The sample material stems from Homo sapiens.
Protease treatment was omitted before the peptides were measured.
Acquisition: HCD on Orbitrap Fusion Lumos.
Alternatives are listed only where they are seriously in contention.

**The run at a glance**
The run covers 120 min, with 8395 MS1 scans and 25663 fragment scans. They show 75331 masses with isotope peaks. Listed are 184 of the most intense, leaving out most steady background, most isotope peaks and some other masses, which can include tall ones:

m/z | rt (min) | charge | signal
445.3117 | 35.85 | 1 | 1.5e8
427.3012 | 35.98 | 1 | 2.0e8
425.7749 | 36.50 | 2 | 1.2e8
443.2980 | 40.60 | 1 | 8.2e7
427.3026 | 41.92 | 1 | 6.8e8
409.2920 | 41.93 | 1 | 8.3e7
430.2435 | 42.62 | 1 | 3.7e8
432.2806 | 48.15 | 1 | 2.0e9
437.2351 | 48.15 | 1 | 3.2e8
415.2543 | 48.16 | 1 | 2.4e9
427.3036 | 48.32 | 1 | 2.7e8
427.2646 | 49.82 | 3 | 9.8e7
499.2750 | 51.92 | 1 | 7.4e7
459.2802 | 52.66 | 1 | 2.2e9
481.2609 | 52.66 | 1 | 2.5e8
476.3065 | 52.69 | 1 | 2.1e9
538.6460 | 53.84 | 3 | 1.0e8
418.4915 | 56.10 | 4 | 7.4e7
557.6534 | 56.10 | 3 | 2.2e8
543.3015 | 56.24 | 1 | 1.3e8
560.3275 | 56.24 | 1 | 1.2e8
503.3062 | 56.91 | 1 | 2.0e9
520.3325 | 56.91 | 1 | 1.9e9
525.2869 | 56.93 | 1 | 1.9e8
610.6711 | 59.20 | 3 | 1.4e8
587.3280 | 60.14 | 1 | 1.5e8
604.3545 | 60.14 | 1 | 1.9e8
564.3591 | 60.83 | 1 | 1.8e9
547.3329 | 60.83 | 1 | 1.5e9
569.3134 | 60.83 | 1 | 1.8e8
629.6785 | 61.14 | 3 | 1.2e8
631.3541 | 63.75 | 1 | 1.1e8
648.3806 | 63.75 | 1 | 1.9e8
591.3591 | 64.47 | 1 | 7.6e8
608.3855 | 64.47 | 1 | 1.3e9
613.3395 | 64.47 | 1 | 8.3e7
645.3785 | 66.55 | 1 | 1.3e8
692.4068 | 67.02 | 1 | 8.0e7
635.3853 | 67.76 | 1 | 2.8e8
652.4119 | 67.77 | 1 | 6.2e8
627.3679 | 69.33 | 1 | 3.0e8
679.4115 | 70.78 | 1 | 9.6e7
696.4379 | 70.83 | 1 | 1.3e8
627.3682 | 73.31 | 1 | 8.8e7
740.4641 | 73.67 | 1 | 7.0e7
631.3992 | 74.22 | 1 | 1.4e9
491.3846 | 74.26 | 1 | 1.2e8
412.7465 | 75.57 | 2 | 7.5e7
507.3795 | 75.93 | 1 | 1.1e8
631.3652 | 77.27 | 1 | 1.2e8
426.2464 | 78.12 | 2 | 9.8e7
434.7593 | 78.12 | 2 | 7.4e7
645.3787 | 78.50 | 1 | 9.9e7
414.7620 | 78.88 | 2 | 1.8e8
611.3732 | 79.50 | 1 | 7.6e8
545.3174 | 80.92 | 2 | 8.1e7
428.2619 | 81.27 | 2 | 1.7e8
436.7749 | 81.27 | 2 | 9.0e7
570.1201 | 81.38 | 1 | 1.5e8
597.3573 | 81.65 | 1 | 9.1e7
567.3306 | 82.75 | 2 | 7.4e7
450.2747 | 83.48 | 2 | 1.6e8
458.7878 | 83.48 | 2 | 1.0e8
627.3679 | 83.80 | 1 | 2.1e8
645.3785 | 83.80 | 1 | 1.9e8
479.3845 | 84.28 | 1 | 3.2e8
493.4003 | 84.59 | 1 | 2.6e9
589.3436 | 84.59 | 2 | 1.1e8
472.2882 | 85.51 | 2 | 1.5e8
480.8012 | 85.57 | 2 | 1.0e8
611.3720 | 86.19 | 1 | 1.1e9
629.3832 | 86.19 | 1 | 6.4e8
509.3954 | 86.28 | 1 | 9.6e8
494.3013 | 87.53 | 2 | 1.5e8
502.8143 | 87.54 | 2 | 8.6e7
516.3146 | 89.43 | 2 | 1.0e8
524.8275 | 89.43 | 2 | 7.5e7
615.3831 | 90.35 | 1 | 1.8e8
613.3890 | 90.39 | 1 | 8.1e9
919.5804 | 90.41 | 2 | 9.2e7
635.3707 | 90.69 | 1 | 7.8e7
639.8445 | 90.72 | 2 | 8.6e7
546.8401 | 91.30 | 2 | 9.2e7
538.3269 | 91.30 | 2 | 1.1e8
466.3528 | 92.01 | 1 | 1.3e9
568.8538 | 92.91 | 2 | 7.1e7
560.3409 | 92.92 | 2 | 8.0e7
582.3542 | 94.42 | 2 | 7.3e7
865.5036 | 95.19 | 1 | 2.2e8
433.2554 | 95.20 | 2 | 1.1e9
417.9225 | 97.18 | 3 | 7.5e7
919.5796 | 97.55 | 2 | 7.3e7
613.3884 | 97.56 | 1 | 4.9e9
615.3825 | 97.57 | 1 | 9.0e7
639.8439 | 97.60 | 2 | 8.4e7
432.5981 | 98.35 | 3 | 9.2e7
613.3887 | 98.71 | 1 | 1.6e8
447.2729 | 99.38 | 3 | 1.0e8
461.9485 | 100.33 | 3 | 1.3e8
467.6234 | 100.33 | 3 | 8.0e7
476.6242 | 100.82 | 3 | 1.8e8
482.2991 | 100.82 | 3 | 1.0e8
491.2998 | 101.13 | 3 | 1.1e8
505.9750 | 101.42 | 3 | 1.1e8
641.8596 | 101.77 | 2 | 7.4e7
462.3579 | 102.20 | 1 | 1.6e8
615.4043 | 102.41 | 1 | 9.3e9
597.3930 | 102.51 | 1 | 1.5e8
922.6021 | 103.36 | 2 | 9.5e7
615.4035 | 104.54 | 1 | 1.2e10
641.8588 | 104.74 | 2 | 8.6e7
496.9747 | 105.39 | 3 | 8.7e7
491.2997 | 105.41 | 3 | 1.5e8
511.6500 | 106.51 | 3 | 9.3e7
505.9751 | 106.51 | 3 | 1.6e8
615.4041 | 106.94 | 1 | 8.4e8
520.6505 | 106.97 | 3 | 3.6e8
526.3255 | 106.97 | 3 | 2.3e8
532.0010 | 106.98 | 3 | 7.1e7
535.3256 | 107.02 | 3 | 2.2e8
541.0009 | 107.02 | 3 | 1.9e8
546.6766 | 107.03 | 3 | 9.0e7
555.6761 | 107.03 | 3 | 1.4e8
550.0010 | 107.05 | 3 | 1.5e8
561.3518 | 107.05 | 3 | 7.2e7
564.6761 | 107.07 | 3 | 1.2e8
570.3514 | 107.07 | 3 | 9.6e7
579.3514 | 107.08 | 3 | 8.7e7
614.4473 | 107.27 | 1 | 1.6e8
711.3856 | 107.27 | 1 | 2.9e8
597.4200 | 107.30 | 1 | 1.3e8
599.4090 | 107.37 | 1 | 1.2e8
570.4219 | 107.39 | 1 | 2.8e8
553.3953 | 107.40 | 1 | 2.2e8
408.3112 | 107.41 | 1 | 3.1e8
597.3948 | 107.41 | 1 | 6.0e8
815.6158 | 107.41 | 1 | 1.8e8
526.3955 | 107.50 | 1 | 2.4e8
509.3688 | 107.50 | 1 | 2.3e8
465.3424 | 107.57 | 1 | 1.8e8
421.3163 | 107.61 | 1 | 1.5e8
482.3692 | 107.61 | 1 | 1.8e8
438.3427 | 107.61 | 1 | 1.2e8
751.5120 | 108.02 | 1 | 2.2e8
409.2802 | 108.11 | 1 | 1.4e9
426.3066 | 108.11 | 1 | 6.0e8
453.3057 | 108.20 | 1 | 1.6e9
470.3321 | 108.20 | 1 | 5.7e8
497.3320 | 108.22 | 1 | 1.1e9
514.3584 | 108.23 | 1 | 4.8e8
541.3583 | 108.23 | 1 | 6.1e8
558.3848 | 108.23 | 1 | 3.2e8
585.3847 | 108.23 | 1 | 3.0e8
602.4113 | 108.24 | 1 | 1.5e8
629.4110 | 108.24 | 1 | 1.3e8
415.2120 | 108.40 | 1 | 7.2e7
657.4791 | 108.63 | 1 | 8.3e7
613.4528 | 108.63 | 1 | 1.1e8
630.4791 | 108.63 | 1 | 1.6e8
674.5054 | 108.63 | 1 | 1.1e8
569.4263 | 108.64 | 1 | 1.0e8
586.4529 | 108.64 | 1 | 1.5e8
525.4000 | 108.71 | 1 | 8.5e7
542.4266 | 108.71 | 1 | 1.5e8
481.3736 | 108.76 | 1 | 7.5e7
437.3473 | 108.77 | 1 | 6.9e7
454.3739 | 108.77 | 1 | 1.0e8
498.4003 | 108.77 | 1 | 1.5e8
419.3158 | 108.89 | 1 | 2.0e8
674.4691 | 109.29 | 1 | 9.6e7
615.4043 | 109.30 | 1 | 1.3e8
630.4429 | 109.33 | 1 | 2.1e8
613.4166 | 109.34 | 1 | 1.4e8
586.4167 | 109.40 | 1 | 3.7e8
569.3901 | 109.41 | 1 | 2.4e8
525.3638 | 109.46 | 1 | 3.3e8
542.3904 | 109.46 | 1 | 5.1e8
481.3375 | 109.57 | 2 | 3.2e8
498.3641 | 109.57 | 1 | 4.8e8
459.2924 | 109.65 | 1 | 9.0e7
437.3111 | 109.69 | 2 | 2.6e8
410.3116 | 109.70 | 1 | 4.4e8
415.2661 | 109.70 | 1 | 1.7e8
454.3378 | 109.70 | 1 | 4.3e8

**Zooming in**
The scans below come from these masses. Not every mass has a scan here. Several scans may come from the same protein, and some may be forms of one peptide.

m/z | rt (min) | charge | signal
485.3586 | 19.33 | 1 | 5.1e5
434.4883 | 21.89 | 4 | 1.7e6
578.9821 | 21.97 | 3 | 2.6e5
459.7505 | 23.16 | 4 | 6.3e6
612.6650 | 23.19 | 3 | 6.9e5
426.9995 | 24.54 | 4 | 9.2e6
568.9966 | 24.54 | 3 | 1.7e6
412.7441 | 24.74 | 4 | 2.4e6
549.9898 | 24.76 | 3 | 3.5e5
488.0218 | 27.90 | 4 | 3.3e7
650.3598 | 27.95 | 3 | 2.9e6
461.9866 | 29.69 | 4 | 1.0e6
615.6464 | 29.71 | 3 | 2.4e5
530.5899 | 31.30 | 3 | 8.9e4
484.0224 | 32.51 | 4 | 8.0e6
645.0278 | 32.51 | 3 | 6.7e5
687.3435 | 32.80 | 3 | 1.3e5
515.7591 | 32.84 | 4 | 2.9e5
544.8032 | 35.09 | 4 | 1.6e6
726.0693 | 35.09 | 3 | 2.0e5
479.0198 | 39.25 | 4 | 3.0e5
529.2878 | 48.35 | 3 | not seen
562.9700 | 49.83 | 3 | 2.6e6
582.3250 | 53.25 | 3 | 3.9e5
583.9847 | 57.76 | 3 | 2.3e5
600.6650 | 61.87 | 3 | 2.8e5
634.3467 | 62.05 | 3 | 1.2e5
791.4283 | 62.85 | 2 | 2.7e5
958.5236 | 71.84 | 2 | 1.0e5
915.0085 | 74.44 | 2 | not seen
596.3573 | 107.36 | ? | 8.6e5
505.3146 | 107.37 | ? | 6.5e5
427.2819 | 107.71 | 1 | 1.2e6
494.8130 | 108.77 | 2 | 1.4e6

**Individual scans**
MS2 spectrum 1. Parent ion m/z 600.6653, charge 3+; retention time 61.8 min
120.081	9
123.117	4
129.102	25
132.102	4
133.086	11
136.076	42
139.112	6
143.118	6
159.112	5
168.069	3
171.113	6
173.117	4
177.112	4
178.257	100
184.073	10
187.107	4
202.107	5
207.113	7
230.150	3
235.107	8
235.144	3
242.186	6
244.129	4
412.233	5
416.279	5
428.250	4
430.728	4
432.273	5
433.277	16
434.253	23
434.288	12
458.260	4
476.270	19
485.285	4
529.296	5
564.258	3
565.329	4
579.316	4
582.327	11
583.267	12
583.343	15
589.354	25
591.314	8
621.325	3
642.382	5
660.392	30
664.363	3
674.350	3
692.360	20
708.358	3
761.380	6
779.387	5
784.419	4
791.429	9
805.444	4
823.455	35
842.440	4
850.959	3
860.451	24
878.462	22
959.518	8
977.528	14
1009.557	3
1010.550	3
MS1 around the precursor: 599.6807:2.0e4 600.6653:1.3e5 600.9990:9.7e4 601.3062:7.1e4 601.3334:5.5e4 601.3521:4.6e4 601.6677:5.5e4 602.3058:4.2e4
Best candidate: VATKYEVSVYALKDTL
Estimated confidence: 99%
Fragment matches:
- 132.102: y1
- 476.270: y4
- 589.354: y5
- 660.392: y6
- 823.455: y7
- 412.233: y7^2
- 1009.557: y9
- 850.959: y15^2
- 171.113: b2
- 692.360: b6
- 791.429: b7
- 878.462: b8
- 977.528: b9
- 784.419: b14^2
- 458.260: y4-H2O
- 642.382: y6-H2O
- 805.444: y7-H2O
- 842.440: y15-NH3^2
- 674.350: b6-H2O
- 860.451: b8-H2O
- 430.728: b8-H2O^2
- 959.518: b9-H2O
- 143.118: a2
- 664.363: a6
- 159.112: int VS-CO
- 187.107: int VS
- 207.113: int YA-CO
- 230.150: int TK
- 235.107: int YA
- 242.186: int LK
- 244.129: int KD
- 428.250: int ALKD
- 136.076: immonium Y

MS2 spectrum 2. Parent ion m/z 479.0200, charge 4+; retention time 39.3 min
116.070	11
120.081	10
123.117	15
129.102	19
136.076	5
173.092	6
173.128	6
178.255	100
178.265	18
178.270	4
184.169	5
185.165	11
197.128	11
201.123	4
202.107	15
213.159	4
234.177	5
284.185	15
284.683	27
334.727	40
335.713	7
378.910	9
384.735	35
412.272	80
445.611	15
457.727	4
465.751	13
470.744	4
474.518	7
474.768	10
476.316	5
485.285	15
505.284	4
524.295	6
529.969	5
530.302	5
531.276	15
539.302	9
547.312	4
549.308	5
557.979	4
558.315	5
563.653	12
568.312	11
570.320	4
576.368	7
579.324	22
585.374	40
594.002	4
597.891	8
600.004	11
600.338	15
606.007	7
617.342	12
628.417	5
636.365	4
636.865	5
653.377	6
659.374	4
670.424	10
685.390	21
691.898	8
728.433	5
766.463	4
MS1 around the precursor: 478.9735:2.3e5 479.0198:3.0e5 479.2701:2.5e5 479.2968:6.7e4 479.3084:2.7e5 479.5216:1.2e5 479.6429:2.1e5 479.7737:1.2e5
Best candidate: [-17.0265]-QLTGYRVRVTPKEKTGP
Estimated confidence: 99%
Fragment matches:
- 116.070: y1
- 173.092: y2
- 531.276: y5
- 659.374: y6
- 529.969: y14^3
- 563.653: y15^3
- 579.324: b10^2
- 691.898: b12^2
- 547.312: b14^3
- 600.004: b16^3
- 570.320: b10-H2O^2
- 197.128: a2
- 474.518: p-H2O^4
- 474.768: p-NH3^4
- 136.076: immonium Y
- 530.302: y14^3 iso1
- 600.338: b16^3 iso1

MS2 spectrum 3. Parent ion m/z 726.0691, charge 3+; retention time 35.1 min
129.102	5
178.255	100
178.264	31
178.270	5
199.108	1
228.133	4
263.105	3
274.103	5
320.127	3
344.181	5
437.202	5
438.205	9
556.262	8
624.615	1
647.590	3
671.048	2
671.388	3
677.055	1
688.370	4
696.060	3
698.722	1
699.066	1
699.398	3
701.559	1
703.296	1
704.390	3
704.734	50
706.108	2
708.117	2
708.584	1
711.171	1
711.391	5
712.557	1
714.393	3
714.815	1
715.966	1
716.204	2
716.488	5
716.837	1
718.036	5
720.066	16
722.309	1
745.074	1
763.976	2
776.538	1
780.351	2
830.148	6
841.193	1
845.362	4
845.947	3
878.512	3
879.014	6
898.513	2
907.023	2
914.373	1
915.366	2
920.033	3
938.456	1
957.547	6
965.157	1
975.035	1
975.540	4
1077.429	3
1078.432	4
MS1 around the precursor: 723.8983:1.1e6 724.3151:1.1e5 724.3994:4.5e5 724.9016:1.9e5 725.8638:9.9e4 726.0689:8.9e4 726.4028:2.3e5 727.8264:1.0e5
Best candidate: VQLTGYRVRVTPKEKTGPM[+15.9949]
Estimated confidence: 60%
Fragment matches:
- 263.105: y2
- 320.127: y3
- 975.035: y17^2
- 228.133: b2
- 878.512: b15^2
- 957.547: b17^2
- 199.108: y2-CH4SO
- 920.033: b16-H2O^2
- 704.734: p-CH4SO^3
- 720.066: p-H2O^3
- 879.014: b15^2 iso1

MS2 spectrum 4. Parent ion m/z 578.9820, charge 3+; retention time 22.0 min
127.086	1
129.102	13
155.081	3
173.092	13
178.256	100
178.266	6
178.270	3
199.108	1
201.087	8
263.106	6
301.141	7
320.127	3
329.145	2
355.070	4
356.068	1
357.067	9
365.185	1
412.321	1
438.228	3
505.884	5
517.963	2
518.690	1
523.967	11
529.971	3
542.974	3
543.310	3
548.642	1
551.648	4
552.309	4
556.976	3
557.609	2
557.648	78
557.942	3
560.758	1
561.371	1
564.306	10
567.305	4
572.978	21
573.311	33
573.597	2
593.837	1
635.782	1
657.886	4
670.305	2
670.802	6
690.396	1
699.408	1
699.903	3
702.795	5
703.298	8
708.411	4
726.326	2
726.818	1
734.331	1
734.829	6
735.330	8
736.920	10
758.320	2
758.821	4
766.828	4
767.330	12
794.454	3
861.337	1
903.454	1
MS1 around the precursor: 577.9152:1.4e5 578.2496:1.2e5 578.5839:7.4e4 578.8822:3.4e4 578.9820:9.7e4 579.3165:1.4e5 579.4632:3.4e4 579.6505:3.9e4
Best candidate: GYRVRVTPKEKTGPM[+15.9949]
Estimated confidence: 90%
Fragment matches:
- 263.106: y2
- 320.127: y3
- 903.454: y8
- 593.837: b10^2
- 657.886: b11^2
- 708.411: b12^2
- 736.920: b13^2
- 199.108: y2-CH4SO
- 699.408: b12-H2O^2
- 699.903: b12-NH3^2
- 557.648: p-CH4SO^3
- 572.978: p-H2O^3
- 573.311: p-NH3^3

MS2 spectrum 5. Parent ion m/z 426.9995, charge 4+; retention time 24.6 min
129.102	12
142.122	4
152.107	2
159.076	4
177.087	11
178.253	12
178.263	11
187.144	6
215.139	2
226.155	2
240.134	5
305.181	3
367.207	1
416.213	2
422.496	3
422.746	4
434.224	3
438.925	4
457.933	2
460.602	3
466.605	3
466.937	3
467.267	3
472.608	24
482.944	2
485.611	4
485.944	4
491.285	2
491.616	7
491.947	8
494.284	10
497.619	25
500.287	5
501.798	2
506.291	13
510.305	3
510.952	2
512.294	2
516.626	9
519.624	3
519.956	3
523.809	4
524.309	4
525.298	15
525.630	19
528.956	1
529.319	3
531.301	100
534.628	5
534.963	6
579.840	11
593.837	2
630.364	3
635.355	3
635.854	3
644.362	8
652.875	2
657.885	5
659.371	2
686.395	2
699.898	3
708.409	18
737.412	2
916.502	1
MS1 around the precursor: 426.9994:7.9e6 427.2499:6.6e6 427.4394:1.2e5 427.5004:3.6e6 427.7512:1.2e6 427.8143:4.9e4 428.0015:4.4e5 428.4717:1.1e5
Best candidate: LTGYRVRVTPKEKTG
Estimated confidence: 90%
Fragment matches:
- 177.087: y2
- 305.181: y3
- 434.224: y4
- 659.371: y6
- 497.619: y13^3
- 531.301: y14^3
- 215.139: b2
- 523.809: b9^2
- 510.305: b13^3
- 159.076: y2-H2O
- 416.213: y4-H2O
- 708.409: y12-H2O^2
- 737.412: y13-NH3^2
- 187.144: a2
- 422.496: p-H2O^4
- 422.746: p-NH3^4
- 226.155: int PK
- 524.309: b9^2 iso1

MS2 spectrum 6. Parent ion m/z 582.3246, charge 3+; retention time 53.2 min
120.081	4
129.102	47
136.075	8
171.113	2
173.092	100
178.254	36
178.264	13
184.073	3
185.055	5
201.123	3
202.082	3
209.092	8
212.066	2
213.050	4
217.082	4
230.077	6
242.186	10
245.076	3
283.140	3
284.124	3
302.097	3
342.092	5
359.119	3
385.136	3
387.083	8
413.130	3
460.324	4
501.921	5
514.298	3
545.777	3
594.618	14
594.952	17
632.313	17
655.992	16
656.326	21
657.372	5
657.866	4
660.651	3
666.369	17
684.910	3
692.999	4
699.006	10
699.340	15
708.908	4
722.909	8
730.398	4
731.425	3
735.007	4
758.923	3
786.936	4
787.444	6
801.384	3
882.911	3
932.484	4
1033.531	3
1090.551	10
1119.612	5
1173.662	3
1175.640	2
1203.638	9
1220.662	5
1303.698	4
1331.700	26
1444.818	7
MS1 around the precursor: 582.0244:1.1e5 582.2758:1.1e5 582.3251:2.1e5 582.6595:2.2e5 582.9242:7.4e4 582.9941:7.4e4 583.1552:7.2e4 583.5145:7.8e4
Best candidate: IKPDVRSYTITGLQPG
Estimated confidence: 90%
Fragment matches:
- 173.092: y2
- 242.186: b2
- 1173.662: b10
- 666.369: b12^2
- 1444.818: b13
- 722.909: b13^2
- 786.936: b14^2
- 283.140: y3-H2O
- 284.124: y3-NH3
- 136.075: immonium Y
- 787.444: b14^2 iso1

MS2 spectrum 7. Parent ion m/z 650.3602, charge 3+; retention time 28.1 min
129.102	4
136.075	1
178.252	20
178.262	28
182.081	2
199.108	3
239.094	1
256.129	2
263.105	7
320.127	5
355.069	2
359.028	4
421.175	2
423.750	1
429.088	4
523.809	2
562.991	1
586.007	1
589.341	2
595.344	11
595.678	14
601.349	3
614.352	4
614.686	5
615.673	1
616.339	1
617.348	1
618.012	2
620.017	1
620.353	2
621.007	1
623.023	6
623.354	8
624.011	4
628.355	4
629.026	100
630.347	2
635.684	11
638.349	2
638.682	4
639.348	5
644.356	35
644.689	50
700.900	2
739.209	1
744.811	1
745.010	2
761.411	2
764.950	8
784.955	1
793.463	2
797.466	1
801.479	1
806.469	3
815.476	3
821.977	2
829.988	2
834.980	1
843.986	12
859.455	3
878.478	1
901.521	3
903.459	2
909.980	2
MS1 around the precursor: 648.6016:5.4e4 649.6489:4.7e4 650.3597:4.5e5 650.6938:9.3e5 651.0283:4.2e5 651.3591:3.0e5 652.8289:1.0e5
Relative to scan 4, the neutral mass is about 214.13 Da heavier. Shared peaks include that scan's y2, y3 and y8. Shifted by that mass, divided by the ion's charge: that scan's b10^2 to 700.900 (b12^2 here), b11^2 to 764.950 (b13^2 here), b12^2 to 815.476 (b14^2 here), b13^2 to 843.986 (b15^2 here).
Best candidate: LTGYRVRVTPKEKTGPM[+15.9949]
Estimated confidence: 90%
Fragment matches:
- 263.105: y2
- 320.127: y3
- 421.175: y4
- 903.459: y8
- 630.347: y11^2
- 423.750: b7^2
- 523.809: b9^2
- 700.900: b12^2
- 764.950: b13^2
- 815.476: b14^2
- 843.986: b15^2
- 199.108: y2-CH4SO
- 256.129: y3-CH4SO
- 859.455: y15-NH3^2
- 909.980: y16-NH3^2
- 806.469: b14-H2O^2
- 834.980: b15-H2O^2
- 629.026: p-CH4SO^3
- 644.356: p-H2O^3
- 644.689: p-NH3^3
- 136.075: immonium Y

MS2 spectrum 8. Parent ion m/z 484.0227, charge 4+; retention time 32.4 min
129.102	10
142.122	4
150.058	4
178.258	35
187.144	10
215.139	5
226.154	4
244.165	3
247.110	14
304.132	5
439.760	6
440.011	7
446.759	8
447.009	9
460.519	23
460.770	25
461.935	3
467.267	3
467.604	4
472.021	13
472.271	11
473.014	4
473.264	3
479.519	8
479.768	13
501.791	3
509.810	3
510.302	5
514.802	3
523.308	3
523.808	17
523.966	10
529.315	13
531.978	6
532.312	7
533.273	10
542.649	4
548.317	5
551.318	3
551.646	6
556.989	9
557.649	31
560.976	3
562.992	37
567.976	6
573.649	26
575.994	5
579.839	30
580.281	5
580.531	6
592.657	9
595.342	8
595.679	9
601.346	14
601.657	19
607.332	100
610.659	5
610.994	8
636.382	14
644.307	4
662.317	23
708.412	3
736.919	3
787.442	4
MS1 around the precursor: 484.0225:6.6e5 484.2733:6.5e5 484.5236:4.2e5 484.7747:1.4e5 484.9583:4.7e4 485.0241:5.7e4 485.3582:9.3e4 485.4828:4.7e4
Against scan 7, the neutral mass is about 16.00 Da lighter. The peaks in common include that scan's b9^2. Shifted by that mass: scan 7's y2 to 247.110, y3 to 304.132.
Best candidate: LTGYRVRVTPKEKTGPM
Estimated confidence: 99%
Fragment matches:
- 150.058: y1
- 247.110: y2
- 304.132: y3
- 533.273: y5
- 662.317: y6
- 573.649: y15^3
- 607.332: y16^3
- 215.139: b2
- 523.808: b9^2
- 636.382: b11^2
- 467.604: b12^3
- 510.302: b13^3
- 562.992: b15^3
- 595.342: b16^3
- 644.307: y6-H2O
- 514.802: b9-H2O^2
- 187.144: a2
- 244.165: a3
- 479.519: p-H2O^4
- 479.768: p-NH3^4
- 226.154: int PK
- 595.679: b16^3 iso1

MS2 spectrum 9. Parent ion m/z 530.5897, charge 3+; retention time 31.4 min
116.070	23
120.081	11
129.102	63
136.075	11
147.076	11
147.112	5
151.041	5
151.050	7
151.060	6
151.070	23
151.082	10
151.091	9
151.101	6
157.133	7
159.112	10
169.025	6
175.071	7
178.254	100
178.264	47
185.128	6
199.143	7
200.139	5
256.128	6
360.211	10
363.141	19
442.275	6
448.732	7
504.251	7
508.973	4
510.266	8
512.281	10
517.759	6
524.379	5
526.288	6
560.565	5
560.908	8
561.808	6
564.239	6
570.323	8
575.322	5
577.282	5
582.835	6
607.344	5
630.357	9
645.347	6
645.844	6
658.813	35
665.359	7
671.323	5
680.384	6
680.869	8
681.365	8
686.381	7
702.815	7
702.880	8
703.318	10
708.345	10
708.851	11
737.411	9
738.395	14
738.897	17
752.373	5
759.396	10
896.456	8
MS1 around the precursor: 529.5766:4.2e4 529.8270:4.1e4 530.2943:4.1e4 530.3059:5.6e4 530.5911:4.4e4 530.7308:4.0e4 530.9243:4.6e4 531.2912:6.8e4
Best candidate: SSVYEQHESTPLRG
Estimated confidence: 99%
Fragment matches:
- 442.275: y4
- 630.357: y6
- 759.396: y7
- 896.456: y8
- 448.732: y8^2
- 577.282: y10^2
- 658.813: y11^2
- 708.345: y12^2
- 175.071: b2
- 504.251: y9-NH3^2
- 256.128: b3-H2O
- 147.076: a2
- 136.075: immonium Y
- 708.851: y12^2 iso1

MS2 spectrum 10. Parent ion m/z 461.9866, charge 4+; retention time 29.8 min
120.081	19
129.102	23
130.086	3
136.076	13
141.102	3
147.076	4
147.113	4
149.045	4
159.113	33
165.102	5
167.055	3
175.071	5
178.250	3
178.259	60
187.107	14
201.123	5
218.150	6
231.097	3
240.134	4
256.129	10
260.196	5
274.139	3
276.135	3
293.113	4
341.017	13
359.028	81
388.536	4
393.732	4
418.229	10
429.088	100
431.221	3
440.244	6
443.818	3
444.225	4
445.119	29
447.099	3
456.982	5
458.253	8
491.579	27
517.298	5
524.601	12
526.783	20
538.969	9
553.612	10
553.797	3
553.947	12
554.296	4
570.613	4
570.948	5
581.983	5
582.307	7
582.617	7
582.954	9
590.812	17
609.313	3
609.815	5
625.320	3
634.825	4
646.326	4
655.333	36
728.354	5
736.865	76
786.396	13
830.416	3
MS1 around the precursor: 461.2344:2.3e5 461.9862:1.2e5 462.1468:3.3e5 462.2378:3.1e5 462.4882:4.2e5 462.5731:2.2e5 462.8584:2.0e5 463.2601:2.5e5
Best candidate: VSSVYEQHESTPLRGR
Estimated confidence: 99%
Fragment matches:
- 130.086: y3^3
- 393.732: y7^2
- 458.253: y8^2
- 526.783: y9^2
- 590.812: y10^2
- 655.333: y11^2
- 736.865: y12^2
- 491.579: y12^3
- 786.396: y13^2
- 524.601: y13^3
- 553.612: y14^3
- 582.617: y15^3
- 187.107: b2
- 274.139: b3
- 646.326: y11-H2O^2
- 728.354: y12-NH3^2
- 256.129: b3-H2O
- 159.113: a2
- 136.076: immonium Y
- 553.947: y14^3 iso1
- 582.954: y15^3 iso1

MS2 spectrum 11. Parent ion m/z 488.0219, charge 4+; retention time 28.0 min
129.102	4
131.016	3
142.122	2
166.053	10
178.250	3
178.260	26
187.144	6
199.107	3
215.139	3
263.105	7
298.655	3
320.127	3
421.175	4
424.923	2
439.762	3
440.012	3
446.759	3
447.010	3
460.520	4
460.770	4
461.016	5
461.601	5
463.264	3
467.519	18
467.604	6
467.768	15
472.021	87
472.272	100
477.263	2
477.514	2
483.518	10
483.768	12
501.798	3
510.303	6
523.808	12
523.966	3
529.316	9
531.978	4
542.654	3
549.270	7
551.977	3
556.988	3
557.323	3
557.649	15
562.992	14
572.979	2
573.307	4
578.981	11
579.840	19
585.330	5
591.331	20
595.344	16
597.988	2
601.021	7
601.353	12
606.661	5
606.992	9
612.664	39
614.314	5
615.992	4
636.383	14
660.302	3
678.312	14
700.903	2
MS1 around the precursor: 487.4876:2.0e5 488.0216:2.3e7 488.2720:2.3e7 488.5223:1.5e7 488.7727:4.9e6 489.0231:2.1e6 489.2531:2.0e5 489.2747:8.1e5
Same neutral mass as scan 7, at another charge and at about the same time. Shared peaks include scan 7's b9^2, b12^2, y2, y3 and y4.
Best candidate: LTGYRVRVTPKEKTGPM[+15.9949]
Estimated confidence: 99%
Fragment matches:
- 166.053: y1
- 263.105: y2
- 320.127: y3
- 421.175: y4
- 549.270: y5
- 678.312: y6
- 578.981: y15^3
- 612.664: y16^3
- 215.139: b2
- 523.808: b9^2
- 636.383: b11^2
- 700.903: b12^2
- 467.604: b12^3
- 510.303: b13^3
- 562.992: b15^3
- 595.344: b16^3
- 199.107: y2-CH4SO
- 614.314: y6-CH4SO
- 660.302: y6-H2O
- 187.144: a2
- 472.021: p-CH4SO^4
- 483.518: p-H2O^4
- 483.768: p-NH3^4
- 472.272: p-CH4SO^4 iso1

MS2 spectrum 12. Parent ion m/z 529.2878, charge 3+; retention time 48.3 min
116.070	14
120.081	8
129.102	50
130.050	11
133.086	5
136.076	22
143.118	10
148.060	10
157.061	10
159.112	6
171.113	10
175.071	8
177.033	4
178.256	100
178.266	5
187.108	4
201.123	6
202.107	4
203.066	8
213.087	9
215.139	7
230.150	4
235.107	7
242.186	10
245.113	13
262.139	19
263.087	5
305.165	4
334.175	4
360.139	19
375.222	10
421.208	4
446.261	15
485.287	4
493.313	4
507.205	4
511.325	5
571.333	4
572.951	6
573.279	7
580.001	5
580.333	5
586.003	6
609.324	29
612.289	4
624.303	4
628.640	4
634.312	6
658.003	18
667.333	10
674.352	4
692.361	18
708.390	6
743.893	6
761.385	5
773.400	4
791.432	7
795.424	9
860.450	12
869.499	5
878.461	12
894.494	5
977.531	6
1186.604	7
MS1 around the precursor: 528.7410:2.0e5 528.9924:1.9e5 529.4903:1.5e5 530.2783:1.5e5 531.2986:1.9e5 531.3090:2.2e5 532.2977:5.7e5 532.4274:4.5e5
Compared with scan 1, the neutral mass is about 214.13 Da lighter. Recurring here: that scan's b2, b6, b7, b8 and b9. Moved by the same mass, divided by the ion's charge: scan 1's y4 to 262.139 (y2 here), y5 to 375.222 (y3 here), y6 to 446.261 (y4 here), y7 to 609.324 (y5 here), y7^2 to 305.165 (y5^2 here).
Best candidate: VATKYEVSVYALKD
Estimated confidence: 99%
Fragment matches:
- 262.139: y2
- 375.222: y3
- 446.261: y4
- 609.324: y5
- 305.165: y5^2
- 708.390: y6
- 795.424: y7
- 894.494: y8
- 1186.604: y10
- 743.893: y13^2
- 171.113: b2
- 692.361: b6
- 791.432: b7
- 878.461: b8
- 977.531: b9
- 245.113: y2-NH3
- 674.352: b6-H2O
- 860.450: b8-H2O
- 143.118: a2
- 334.175: int VYA
- 421.208: int KYE
- 136.076: immonium Y

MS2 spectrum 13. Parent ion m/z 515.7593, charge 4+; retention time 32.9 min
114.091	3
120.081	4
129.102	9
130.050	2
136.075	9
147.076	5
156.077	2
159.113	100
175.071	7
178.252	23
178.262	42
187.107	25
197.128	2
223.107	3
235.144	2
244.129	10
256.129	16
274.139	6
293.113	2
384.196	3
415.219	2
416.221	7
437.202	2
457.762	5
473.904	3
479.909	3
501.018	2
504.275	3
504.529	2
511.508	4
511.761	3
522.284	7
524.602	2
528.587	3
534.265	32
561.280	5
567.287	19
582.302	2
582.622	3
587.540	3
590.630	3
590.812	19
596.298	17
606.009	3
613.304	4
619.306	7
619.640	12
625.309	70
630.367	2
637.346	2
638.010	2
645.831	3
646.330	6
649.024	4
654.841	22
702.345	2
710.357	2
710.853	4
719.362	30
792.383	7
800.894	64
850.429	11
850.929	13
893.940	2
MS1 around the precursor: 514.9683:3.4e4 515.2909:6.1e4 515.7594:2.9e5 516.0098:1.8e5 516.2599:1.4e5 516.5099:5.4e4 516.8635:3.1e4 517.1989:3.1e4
Relative to scan 10, the neutral mass is about 215.09 Da heavier. Shifted by that mass, divided by the ion's charge: that scan's y13^2 to 893.940 (y15^2 here), y13^3 to 596.298 (y15^3 here), y14^3 to 625.309 (y16^3 here).
Best candidate: SVSSVYEQHESTPLRGRQ
Estimated confidence: 99%
Fragment matches:
- 147.076: y1
- 457.762: y8^2
- 522.284: y9^2
- 590.812: y10^2
- 654.841: y11^2
- 719.362: y12^2
- 479.909: y12^3
- 800.894: y13^2
- 534.265: y13^3
- 850.429: y14^2
- 567.287: y14^3
- 893.940: y15^2
- 596.298: y15^3
- 625.309: y16^3
- 187.107: b2
- 274.139: b3
- 130.050: y1-NH3
- 582.302: y10-NH3^2
- 645.831: y11-H2O^2
- 646.330: y11-NH3^2
- 710.357: y12-H2O^2
- 710.853: y12-NH3^2
- 792.383: y13-NH3^2
- 256.129: b3-H2O
- 159.113: a2
- 175.071: int SS
- 293.113: int YE
- 437.202: int SSVY
- 136.075: immonium Y
- 850.929: y14^2 iso1

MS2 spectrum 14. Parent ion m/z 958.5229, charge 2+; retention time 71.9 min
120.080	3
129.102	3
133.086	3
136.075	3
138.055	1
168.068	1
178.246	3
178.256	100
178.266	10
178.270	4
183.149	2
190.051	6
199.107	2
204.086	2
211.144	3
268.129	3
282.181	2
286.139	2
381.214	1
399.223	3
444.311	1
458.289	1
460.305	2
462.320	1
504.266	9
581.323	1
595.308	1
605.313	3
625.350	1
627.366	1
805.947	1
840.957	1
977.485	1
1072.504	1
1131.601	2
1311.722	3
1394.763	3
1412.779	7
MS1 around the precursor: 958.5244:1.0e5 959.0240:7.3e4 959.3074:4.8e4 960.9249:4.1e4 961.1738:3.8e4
Best candidate: IPAPTDLKFTQVTPTSLS
Estimated confidence: 90%
Fragment matches:
- 504.266: y5
- 605.313: y6
- 211.144: b2
- 282.181: b3
- 595.308: b6
- 1311.722: b12
- 1412.779: b13
- 805.947: b15^2
- 1394.763: b13-H2O
- 183.149: a2
- 120.080: immonium F

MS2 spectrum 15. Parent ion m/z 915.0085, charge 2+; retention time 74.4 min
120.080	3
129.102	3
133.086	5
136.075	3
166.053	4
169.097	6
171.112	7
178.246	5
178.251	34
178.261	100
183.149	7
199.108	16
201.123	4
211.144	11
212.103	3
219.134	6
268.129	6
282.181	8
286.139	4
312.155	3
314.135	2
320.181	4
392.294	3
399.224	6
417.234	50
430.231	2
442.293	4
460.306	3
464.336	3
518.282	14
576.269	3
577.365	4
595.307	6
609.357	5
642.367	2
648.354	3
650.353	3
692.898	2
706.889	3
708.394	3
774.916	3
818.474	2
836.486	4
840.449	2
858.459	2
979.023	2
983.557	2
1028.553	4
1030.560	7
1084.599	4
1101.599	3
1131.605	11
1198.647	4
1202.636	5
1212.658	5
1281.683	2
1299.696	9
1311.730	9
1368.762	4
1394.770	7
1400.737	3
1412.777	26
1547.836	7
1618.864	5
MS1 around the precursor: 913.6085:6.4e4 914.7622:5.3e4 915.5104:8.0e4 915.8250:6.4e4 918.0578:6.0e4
Relative to scan 14, the neutral mass is about 87.03 Da lighter. Shared peaks include scan 14's b2, b3, b6, b12 and b13. Moved by the same mass: that scan's y5 to 417.234 (y4 here), y6 to 518.282 (y5 here).
Best candidate: IPAPTDLKFTQVTPTSL
Estimated confidence: 99%
Fragment matches:
- 219.134: y2
- 320.181: y3
- 417.234: y4
- 518.282: y5
- 1547.836: y14
- 1618.864: y15
- 858.459: y16^2
- 211.144: b2
- 282.181: b3
- 595.307: b6
- 708.394: b7
- 836.486: b8
- 983.557: b9
- 1084.599: b10
- 1212.658: b11
- 1311.730: b12
- 1412.777: b13
- 706.889: b13^2
- 201.123: y2-H2O
- 399.224: y4-H2O
- 818.474: b8-H2O
- 1394.770: b13-H2O
- 840.449: b16-H2O^2
- 183.149: a2
- 169.097: int PA
- 171.112: int PT-CO
- 199.108: int PT
- 268.129: int PTS-H2O
- 286.139: int PTS
- 314.135: int PTD
- 430.231: int TQVT
- 120.080: immonium F

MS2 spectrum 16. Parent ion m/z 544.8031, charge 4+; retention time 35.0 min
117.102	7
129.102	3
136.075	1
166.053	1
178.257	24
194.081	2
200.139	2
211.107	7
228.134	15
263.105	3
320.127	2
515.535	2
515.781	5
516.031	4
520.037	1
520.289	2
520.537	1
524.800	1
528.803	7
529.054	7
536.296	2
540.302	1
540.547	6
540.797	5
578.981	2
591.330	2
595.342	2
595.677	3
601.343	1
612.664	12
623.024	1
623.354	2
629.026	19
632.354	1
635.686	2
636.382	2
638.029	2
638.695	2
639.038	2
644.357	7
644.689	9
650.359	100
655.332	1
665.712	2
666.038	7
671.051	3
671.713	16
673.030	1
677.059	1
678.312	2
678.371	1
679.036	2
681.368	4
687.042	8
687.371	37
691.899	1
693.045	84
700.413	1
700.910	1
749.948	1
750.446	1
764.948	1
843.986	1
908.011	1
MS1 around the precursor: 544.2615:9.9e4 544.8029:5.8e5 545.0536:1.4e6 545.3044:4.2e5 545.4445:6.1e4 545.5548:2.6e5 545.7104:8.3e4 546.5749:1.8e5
Compared with scan 11, this peptide measures about 227.12 Da heavier. Shared peaks include that scan's y1, y2, y3, y6, y15^3 and y16^3. Moved by the same mass, divided by the ion's charge: scan 11's b11^2 to 749.948 (b13^2 here), b15^3 to 638.695 (b17^3 here), b16^3 to 671.051 (b18^3 here).
Best candidate: VQLTGYRVRVTPKEKTGPM[+15.9949]
Estimated confidence: 90%
Fragment matches:
- 166.053: y1
- 263.105: y2
- 320.127: y3
- 678.312: y6
- 578.981: y15^3
- 612.664: y16^3
- 650.359: y17^3
- 693.045: y18^3
- 520.037: y18^4
- 228.134: b2
- 749.948: b13^2
- 638.695: b17^3
- 671.051: b18^3
- 211.107: b2-NH3
- 528.803: b9-NH3^2
- 200.139: a2
- 540.302: p-H2O^4
- 540.547: p-NH3^4
- 136.075: immonium Y
- 520.289: y18^4 iso1
- 520.537: y18^4 iso2
- 540.797: p-NH3^4 iso1
- 750.446: b13^2 iso1

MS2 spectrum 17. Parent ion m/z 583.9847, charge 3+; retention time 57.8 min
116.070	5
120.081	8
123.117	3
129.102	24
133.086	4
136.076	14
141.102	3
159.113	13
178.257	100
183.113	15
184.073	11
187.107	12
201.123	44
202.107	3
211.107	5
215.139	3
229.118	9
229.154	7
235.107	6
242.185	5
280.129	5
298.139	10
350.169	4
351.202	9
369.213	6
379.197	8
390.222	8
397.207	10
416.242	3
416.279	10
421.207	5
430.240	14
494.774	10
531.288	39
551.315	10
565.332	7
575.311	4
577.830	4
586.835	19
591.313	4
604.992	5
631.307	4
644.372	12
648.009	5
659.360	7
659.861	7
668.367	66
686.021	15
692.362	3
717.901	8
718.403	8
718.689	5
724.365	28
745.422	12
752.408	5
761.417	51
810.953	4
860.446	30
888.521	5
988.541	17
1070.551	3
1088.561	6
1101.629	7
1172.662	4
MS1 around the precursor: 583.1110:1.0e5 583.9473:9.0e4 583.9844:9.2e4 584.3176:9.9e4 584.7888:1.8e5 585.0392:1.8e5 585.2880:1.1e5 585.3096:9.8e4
Best candidate: EVSVYALKDTLTSRPA
Estimated confidence: 99%
Fragment matches:
- 187.107: y2
- 430.240: y4
- 531.288: y5
- 644.372: y6
- 745.422: y7
- 860.446: y8
- 988.541: y9
- 494.774: y9^2
- 1101.629: y10
- 551.315: y10^2
- 1172.662: y11
- 586.835: y11^2
- 668.367: y12^2
- 717.901: y13^2
- 761.417: y14^2
- 810.953: y15^2
- 229.118: b2
- 577.830: y11-H2O^2
- 659.360: y12-H2O^2
- 752.408: y14-H2O^2
- 211.107: b2-H2O
- 298.139: b3-H2O
- 397.207: b4-H2O
- 631.307: b6-H2O
- 1088.561: b10-H2O
- 201.123: a2
- 215.139: int TL
- 235.107: int YA
- 242.185: int LK
- 350.169: int SVY
- 421.207: int SVYA
- 136.076: immonium Y
- 659.861: y12-H2O^2 iso1
- 718.403: y13^2 iso1

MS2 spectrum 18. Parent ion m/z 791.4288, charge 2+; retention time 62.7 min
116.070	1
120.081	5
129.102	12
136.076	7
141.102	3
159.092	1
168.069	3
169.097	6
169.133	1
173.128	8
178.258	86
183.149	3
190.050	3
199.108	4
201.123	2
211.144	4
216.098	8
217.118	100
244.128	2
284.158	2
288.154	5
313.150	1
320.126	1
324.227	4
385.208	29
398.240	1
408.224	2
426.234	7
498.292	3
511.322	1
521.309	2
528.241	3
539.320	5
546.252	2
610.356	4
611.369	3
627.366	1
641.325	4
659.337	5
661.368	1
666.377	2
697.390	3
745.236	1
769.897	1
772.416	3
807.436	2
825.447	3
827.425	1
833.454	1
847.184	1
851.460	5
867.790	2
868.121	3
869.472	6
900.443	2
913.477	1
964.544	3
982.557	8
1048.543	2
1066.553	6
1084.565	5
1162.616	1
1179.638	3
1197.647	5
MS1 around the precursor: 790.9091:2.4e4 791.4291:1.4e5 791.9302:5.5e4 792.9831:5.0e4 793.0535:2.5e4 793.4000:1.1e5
Best candidate: SQPLIGTQSTAIPAPT
Estimated confidence: 99%
Fragment matches:
- 217.118: y2
- 288.154: y3
- 385.208: y4
- 498.292: y5
- 216.098: b2
- 313.150: b3
- 426.234: b4
- 539.320: b5
- 697.390: b7
- 825.447: b8
- 1084.565: b11
- 1197.647: b12
- 199.108: y2-H2O
- 408.224: b4-H2O
- 521.309: b5-H2O
- 807.436: b8-H2O
- 1066.553: b11-H2O
- 1179.638: b12-H2O
- 398.240: a4
- 511.322: a5
- 141.102: int PA-CO
- 169.097: int PA
- 183.149: int PL-CO
- 211.144: int PL
- 324.227: int PLI
- 610.356: int PLIGTQ

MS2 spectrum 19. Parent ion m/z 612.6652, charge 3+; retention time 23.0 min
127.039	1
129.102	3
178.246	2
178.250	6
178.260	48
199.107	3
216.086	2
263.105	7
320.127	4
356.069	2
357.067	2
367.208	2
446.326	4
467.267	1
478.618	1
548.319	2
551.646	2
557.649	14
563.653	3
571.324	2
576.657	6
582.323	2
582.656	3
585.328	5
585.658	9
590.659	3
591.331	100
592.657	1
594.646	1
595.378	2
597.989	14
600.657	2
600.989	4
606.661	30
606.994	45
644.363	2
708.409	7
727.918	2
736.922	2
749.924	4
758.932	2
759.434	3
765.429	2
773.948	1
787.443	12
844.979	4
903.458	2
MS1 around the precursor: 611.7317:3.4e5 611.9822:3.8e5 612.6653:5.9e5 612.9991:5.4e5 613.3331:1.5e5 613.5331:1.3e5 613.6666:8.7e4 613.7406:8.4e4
Against scan 4, this peptide measures about 101.05 Da heavier. Shared peaks include that scan's y2, y3 and y8. Shifted by that mass, divided by the ion's charge: that scan's b10^2 to 644.363 (b11^2 here), b11^2 to 708.409 (b12^2 here), b12^2 to 758.932 (b13^2 here), b13^2 to 787.443 (b14^2 here).
Best candidate: TGYRVRVTPKEKTGPM[+15.9949]
Estimated confidence: 90%
Fragment matches:
- 263.105: y2
- 320.127: y3
- 903.458: y8
- 367.208: b6^2
- 467.267: b8^2
- 644.363: b11^2
- 708.409: b12^2
- 758.932: b13^2
- 787.443: b14^2
- 199.107: y2-CH4SO
- 571.324: b10-NH3^2
- 749.924: b13-H2O^2
- 591.331: p-CH4SO^3
- 606.661: p-H2O^3
- 606.994: p-NH3^3
- 759.434: b13^2 iso1

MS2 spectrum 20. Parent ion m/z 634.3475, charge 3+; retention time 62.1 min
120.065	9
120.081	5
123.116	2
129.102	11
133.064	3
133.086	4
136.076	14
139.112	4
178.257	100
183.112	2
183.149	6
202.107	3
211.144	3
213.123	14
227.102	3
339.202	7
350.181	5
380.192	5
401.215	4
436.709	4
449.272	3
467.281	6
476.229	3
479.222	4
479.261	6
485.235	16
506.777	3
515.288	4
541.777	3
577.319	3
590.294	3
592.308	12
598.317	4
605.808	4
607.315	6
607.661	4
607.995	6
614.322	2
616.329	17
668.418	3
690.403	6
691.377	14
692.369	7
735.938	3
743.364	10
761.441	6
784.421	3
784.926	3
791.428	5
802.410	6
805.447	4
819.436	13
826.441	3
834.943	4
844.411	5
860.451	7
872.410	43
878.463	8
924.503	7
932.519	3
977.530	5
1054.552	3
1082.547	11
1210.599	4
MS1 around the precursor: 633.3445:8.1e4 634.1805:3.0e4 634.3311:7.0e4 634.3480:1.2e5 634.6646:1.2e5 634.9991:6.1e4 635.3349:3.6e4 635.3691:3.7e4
Against scan 1, the neutral mass is about 101.05 Da heavier. The peaks in common include scan 1's b7, b8, b9 and b14^2. Moved by the same mass: scan 1's y4 to 577.319 (y5 here), y5 to 690.403 (y6 here), y6 to 761.441 (y7 here), y7 to 924.503 (y8 here).
Best candidate: VATKYEVSVYALKDTLT
Estimated confidence: 99%
Fragment matches:
- 120.065: y1
- 577.319: y5
- 690.403: y6
- 761.441: y7
- 924.503: y8
- 791.428: b7
- 878.463: b8
- 977.530: b9
- 784.421: b14^2
- 834.943: b15^2
- 860.451: b8-H2O
- 136.076: immonium Y
- 784.926: b14^2 iso1

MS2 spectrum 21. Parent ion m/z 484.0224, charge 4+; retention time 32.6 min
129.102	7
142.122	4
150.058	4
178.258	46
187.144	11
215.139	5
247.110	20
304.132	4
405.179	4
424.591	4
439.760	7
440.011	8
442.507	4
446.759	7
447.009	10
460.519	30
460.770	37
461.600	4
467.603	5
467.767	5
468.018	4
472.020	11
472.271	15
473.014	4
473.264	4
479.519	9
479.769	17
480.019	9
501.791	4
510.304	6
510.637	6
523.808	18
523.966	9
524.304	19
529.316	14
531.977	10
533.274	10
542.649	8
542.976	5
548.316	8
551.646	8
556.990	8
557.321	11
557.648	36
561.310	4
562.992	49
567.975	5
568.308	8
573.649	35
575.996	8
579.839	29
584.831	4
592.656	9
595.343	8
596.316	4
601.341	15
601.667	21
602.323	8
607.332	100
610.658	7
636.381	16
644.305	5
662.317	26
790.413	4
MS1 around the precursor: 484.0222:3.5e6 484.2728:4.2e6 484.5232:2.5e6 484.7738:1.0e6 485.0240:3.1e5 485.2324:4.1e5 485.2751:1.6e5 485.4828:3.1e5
The same precursor as scan 8 and at about the same time. The peaks in common include that scan's b16^3, y1, y2, y3, y5, y6, y15^3 and y16^3.
Best candidate: LTGYRVRVTPKEKTGPM
Estimated confidence: 99%
Fragment matches:
- 150.058: y1
- 247.110: y2
- 304.132: y3
- 405.179: y4
- 533.274: y5
- 662.317: y6
- 790.413: y7
- 573.649: y15^3
- 607.332: y16^3
- 215.139: b2
- 523.808: b9^2
- 636.381: b11^2
- 424.591: b11^3
- 467.603: b12^3
- 510.304: b13^3
- 562.992: b15^3
- 595.343: b16^3
- 644.305: y6-H2O
- 187.144: a2
- 479.519: p-H2O^4
- 479.769: p-NH3^4
- 480.019: p-NH3^4 iso1
- 510.637: b13^3 iso1

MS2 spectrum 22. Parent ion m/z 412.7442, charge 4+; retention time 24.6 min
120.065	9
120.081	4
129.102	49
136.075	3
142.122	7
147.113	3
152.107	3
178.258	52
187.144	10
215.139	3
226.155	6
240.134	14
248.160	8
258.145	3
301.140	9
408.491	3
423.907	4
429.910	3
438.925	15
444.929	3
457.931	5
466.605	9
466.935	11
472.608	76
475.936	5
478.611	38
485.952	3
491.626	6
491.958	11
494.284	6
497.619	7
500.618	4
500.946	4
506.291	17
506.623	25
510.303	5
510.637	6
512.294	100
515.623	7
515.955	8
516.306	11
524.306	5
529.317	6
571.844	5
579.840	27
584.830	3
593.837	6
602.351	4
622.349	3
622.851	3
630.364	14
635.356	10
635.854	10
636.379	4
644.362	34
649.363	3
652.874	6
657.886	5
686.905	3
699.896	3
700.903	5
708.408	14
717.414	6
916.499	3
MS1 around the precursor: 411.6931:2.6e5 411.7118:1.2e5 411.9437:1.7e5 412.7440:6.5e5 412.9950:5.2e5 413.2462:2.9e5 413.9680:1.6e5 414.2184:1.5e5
Relative to scan 5, the neutral mass is about 57.02 Da lighter. The peaks in common include scan 5's b2 and b13^3. Moved by the same mass, divided by the ion's charge: that scan's y2 to 120.065 (y1 here), y3 to 248.160 (y2 here), y6 to 602.351 (y5 here), y13^3 to 478.611 (y12^3 here), y14^3 to 512.294 (y13^3 here).
Best candidate: LTGYRVRVTPKEKT
Estimated confidence: 98%
Fragment matches:
- 120.065: y1
- 248.160: y2
- 602.351: y5
- 529.317: y9^2
- 717.414: y12^2
- 478.611: y12^3
- 512.294: y13^3
- 215.139: b2
- 636.379: b11^2
- 700.903: b12^2
- 510.303: b13^3
- 708.408: y12-H2O^2
- 187.144: a2
- 408.491: p-NH3^4
- 136.075: immonium Y
- 510.637: b13^3 iso1

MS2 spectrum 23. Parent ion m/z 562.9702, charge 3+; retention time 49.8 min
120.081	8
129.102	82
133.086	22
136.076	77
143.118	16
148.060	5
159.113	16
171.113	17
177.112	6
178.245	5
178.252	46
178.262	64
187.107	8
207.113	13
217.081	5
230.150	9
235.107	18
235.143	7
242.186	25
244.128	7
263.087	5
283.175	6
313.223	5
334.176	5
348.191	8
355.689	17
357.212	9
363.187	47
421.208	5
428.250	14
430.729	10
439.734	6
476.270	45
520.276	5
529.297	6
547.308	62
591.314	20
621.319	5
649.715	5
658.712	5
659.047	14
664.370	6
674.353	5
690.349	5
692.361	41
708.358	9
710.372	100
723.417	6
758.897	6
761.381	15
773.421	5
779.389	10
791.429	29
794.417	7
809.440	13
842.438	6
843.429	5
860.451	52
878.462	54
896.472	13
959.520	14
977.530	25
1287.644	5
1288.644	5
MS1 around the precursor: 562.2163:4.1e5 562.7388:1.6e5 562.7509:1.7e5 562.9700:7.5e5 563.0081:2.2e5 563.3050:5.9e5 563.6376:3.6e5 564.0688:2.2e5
Against scan 12, the neutral mass is about 101.05 Da heavier. Recurring here: scan 12's b2, b6, b7, b8 and b9. Moved by the same mass, divided by the ion's charge: scan 12's y2 to 363.187 (y3 here), y3 to 476.270 (y4 here), y4 to 547.308 (y5 here), y5 to 710.372 (y6 here), y5^2 to 355.689 (y6^2 here).
Best candidate: VATKYEVSVYALKDT
Estimated confidence: 99%
Fragment matches:
- 363.187: y3
- 476.270: y4
- 547.308: y5
- 710.372: y6
- 355.689: y6^2
- 809.440: y7
- 896.472: y8
- 1287.644: y11
- 758.897: y13^2
- 794.417: y14^2
- 171.113: b2
- 692.361: b6
- 791.429: b7
- 878.462: b8
- 439.734: b8^2
- 977.530: b9
- 217.081: y2-H2O
- 529.297: y5-H2O
- 674.353: b6-H2O
- 773.421: b7-H2O
- 860.451: b8-H2O
- 430.729: b8-H2O^2
- 959.520: b9-H2O
- 143.118: a2
- 664.370: a6
- 159.113: int VS-CO
- 187.107: int VS
- 207.113: int YA-CO
- 230.150: int TK
- 235.107: int YA
- 242.186: int LK
- 244.128: int KD
- 313.223: int ALK
- 334.176: int VYA
- 348.191: int YAL
- 357.212: int LKD
- 421.208: int KYE
- 428.250: int ALKD
- 520.276: int KYEV
- 136.076: immonium Y
- 1288.644: y11 iso1

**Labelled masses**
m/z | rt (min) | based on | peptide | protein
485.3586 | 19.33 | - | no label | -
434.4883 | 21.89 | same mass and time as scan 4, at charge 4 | GYRVRVTPKEKTGPM[+15.9949] | FN1
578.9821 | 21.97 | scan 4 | GYRVRVTPKEKTGPM[+15.9949] | FN1
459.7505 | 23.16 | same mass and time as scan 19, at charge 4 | TGYRVRVTPKEKTGPM[+15.9949] | FN1
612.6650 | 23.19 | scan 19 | TGYRVRVTPKEKTGPM[+15.9949] | FN1
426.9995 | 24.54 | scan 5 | LTGYRVRVTPKEKTG | FN1
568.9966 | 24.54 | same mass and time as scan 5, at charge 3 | LTGYRVRVTPKEKTG | FN1
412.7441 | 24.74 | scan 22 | LTGYRVRVTPKEKT | FN1
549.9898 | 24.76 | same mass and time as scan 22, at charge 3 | LTGYRVRVTPKEKT | FN1
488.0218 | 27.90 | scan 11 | LTGYRVRVTPKEKTGPM[+15.9949] | FN1
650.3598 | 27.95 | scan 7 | LTGYRVRVTPKEKTGPM[+15.9949] | FN1
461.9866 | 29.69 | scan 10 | VSSVYEQHESTPLRGR | FN1
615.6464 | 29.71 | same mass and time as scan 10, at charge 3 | VSSVYEQHESTPLRGR | FN1
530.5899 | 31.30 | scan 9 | SSVYEQHESTPLRG | FN1
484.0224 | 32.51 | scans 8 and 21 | LTGYRVRVTPKEKTGPM | FN1
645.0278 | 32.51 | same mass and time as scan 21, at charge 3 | LTGYRVRVTPKEKTGPM | FN1
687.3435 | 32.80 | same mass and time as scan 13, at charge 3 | SVSSVYEQHESTPLRGRQ | FN1
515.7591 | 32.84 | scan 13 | SVSSVYEQHESTPLRGRQ | FN1
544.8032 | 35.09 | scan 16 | VQLTGYRVRVTPKEKTGPM[+15.9949] | FN1
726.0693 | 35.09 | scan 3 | VQLTGYRVRVTPKEKTGPM[+15.9949] (uncertain) | FN1, if the peptide is right
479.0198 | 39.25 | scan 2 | [-17.0265]-QLTGYRVRVTPKEKTGP | FN1
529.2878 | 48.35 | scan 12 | VATKYEVSVYALKD | FN1
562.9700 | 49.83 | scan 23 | VATKYEVSVYALKDT | FN1
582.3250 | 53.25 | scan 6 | IKPDVRSYTITGLQPG | FN1
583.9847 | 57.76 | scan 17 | EVSVYALKDTLTSRPA | FN1
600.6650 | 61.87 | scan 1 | VATKYEVSVYALKDTL | FN1
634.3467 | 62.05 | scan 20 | VATKYEVSVYALKDTLT | FN1
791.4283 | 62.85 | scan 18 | SQPLIGTQSTAIPAPT | FN1
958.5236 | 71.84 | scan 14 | IPAPTDLKFTQVTPTSLS | FN1
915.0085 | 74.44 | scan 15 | IPAPTDLKFTQVTPTSL | FN1
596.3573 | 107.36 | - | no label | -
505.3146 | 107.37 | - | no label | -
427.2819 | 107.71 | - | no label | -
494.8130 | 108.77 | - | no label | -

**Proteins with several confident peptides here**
- Scans 1, 2, 4, 5, 6, 7, 8, 9, 10, 11, 12, 13, 14, 15, 16, 17, 18, 19, 20, 21, 22 and 23: 19 peptides of Fibronectin (FN1, P02751). These scans cover residues 1428-1445, 1802-1830, 1838-1856, 1875-1895 and 1952-1967 of its 2477 residues. Scan 3 may belong here too.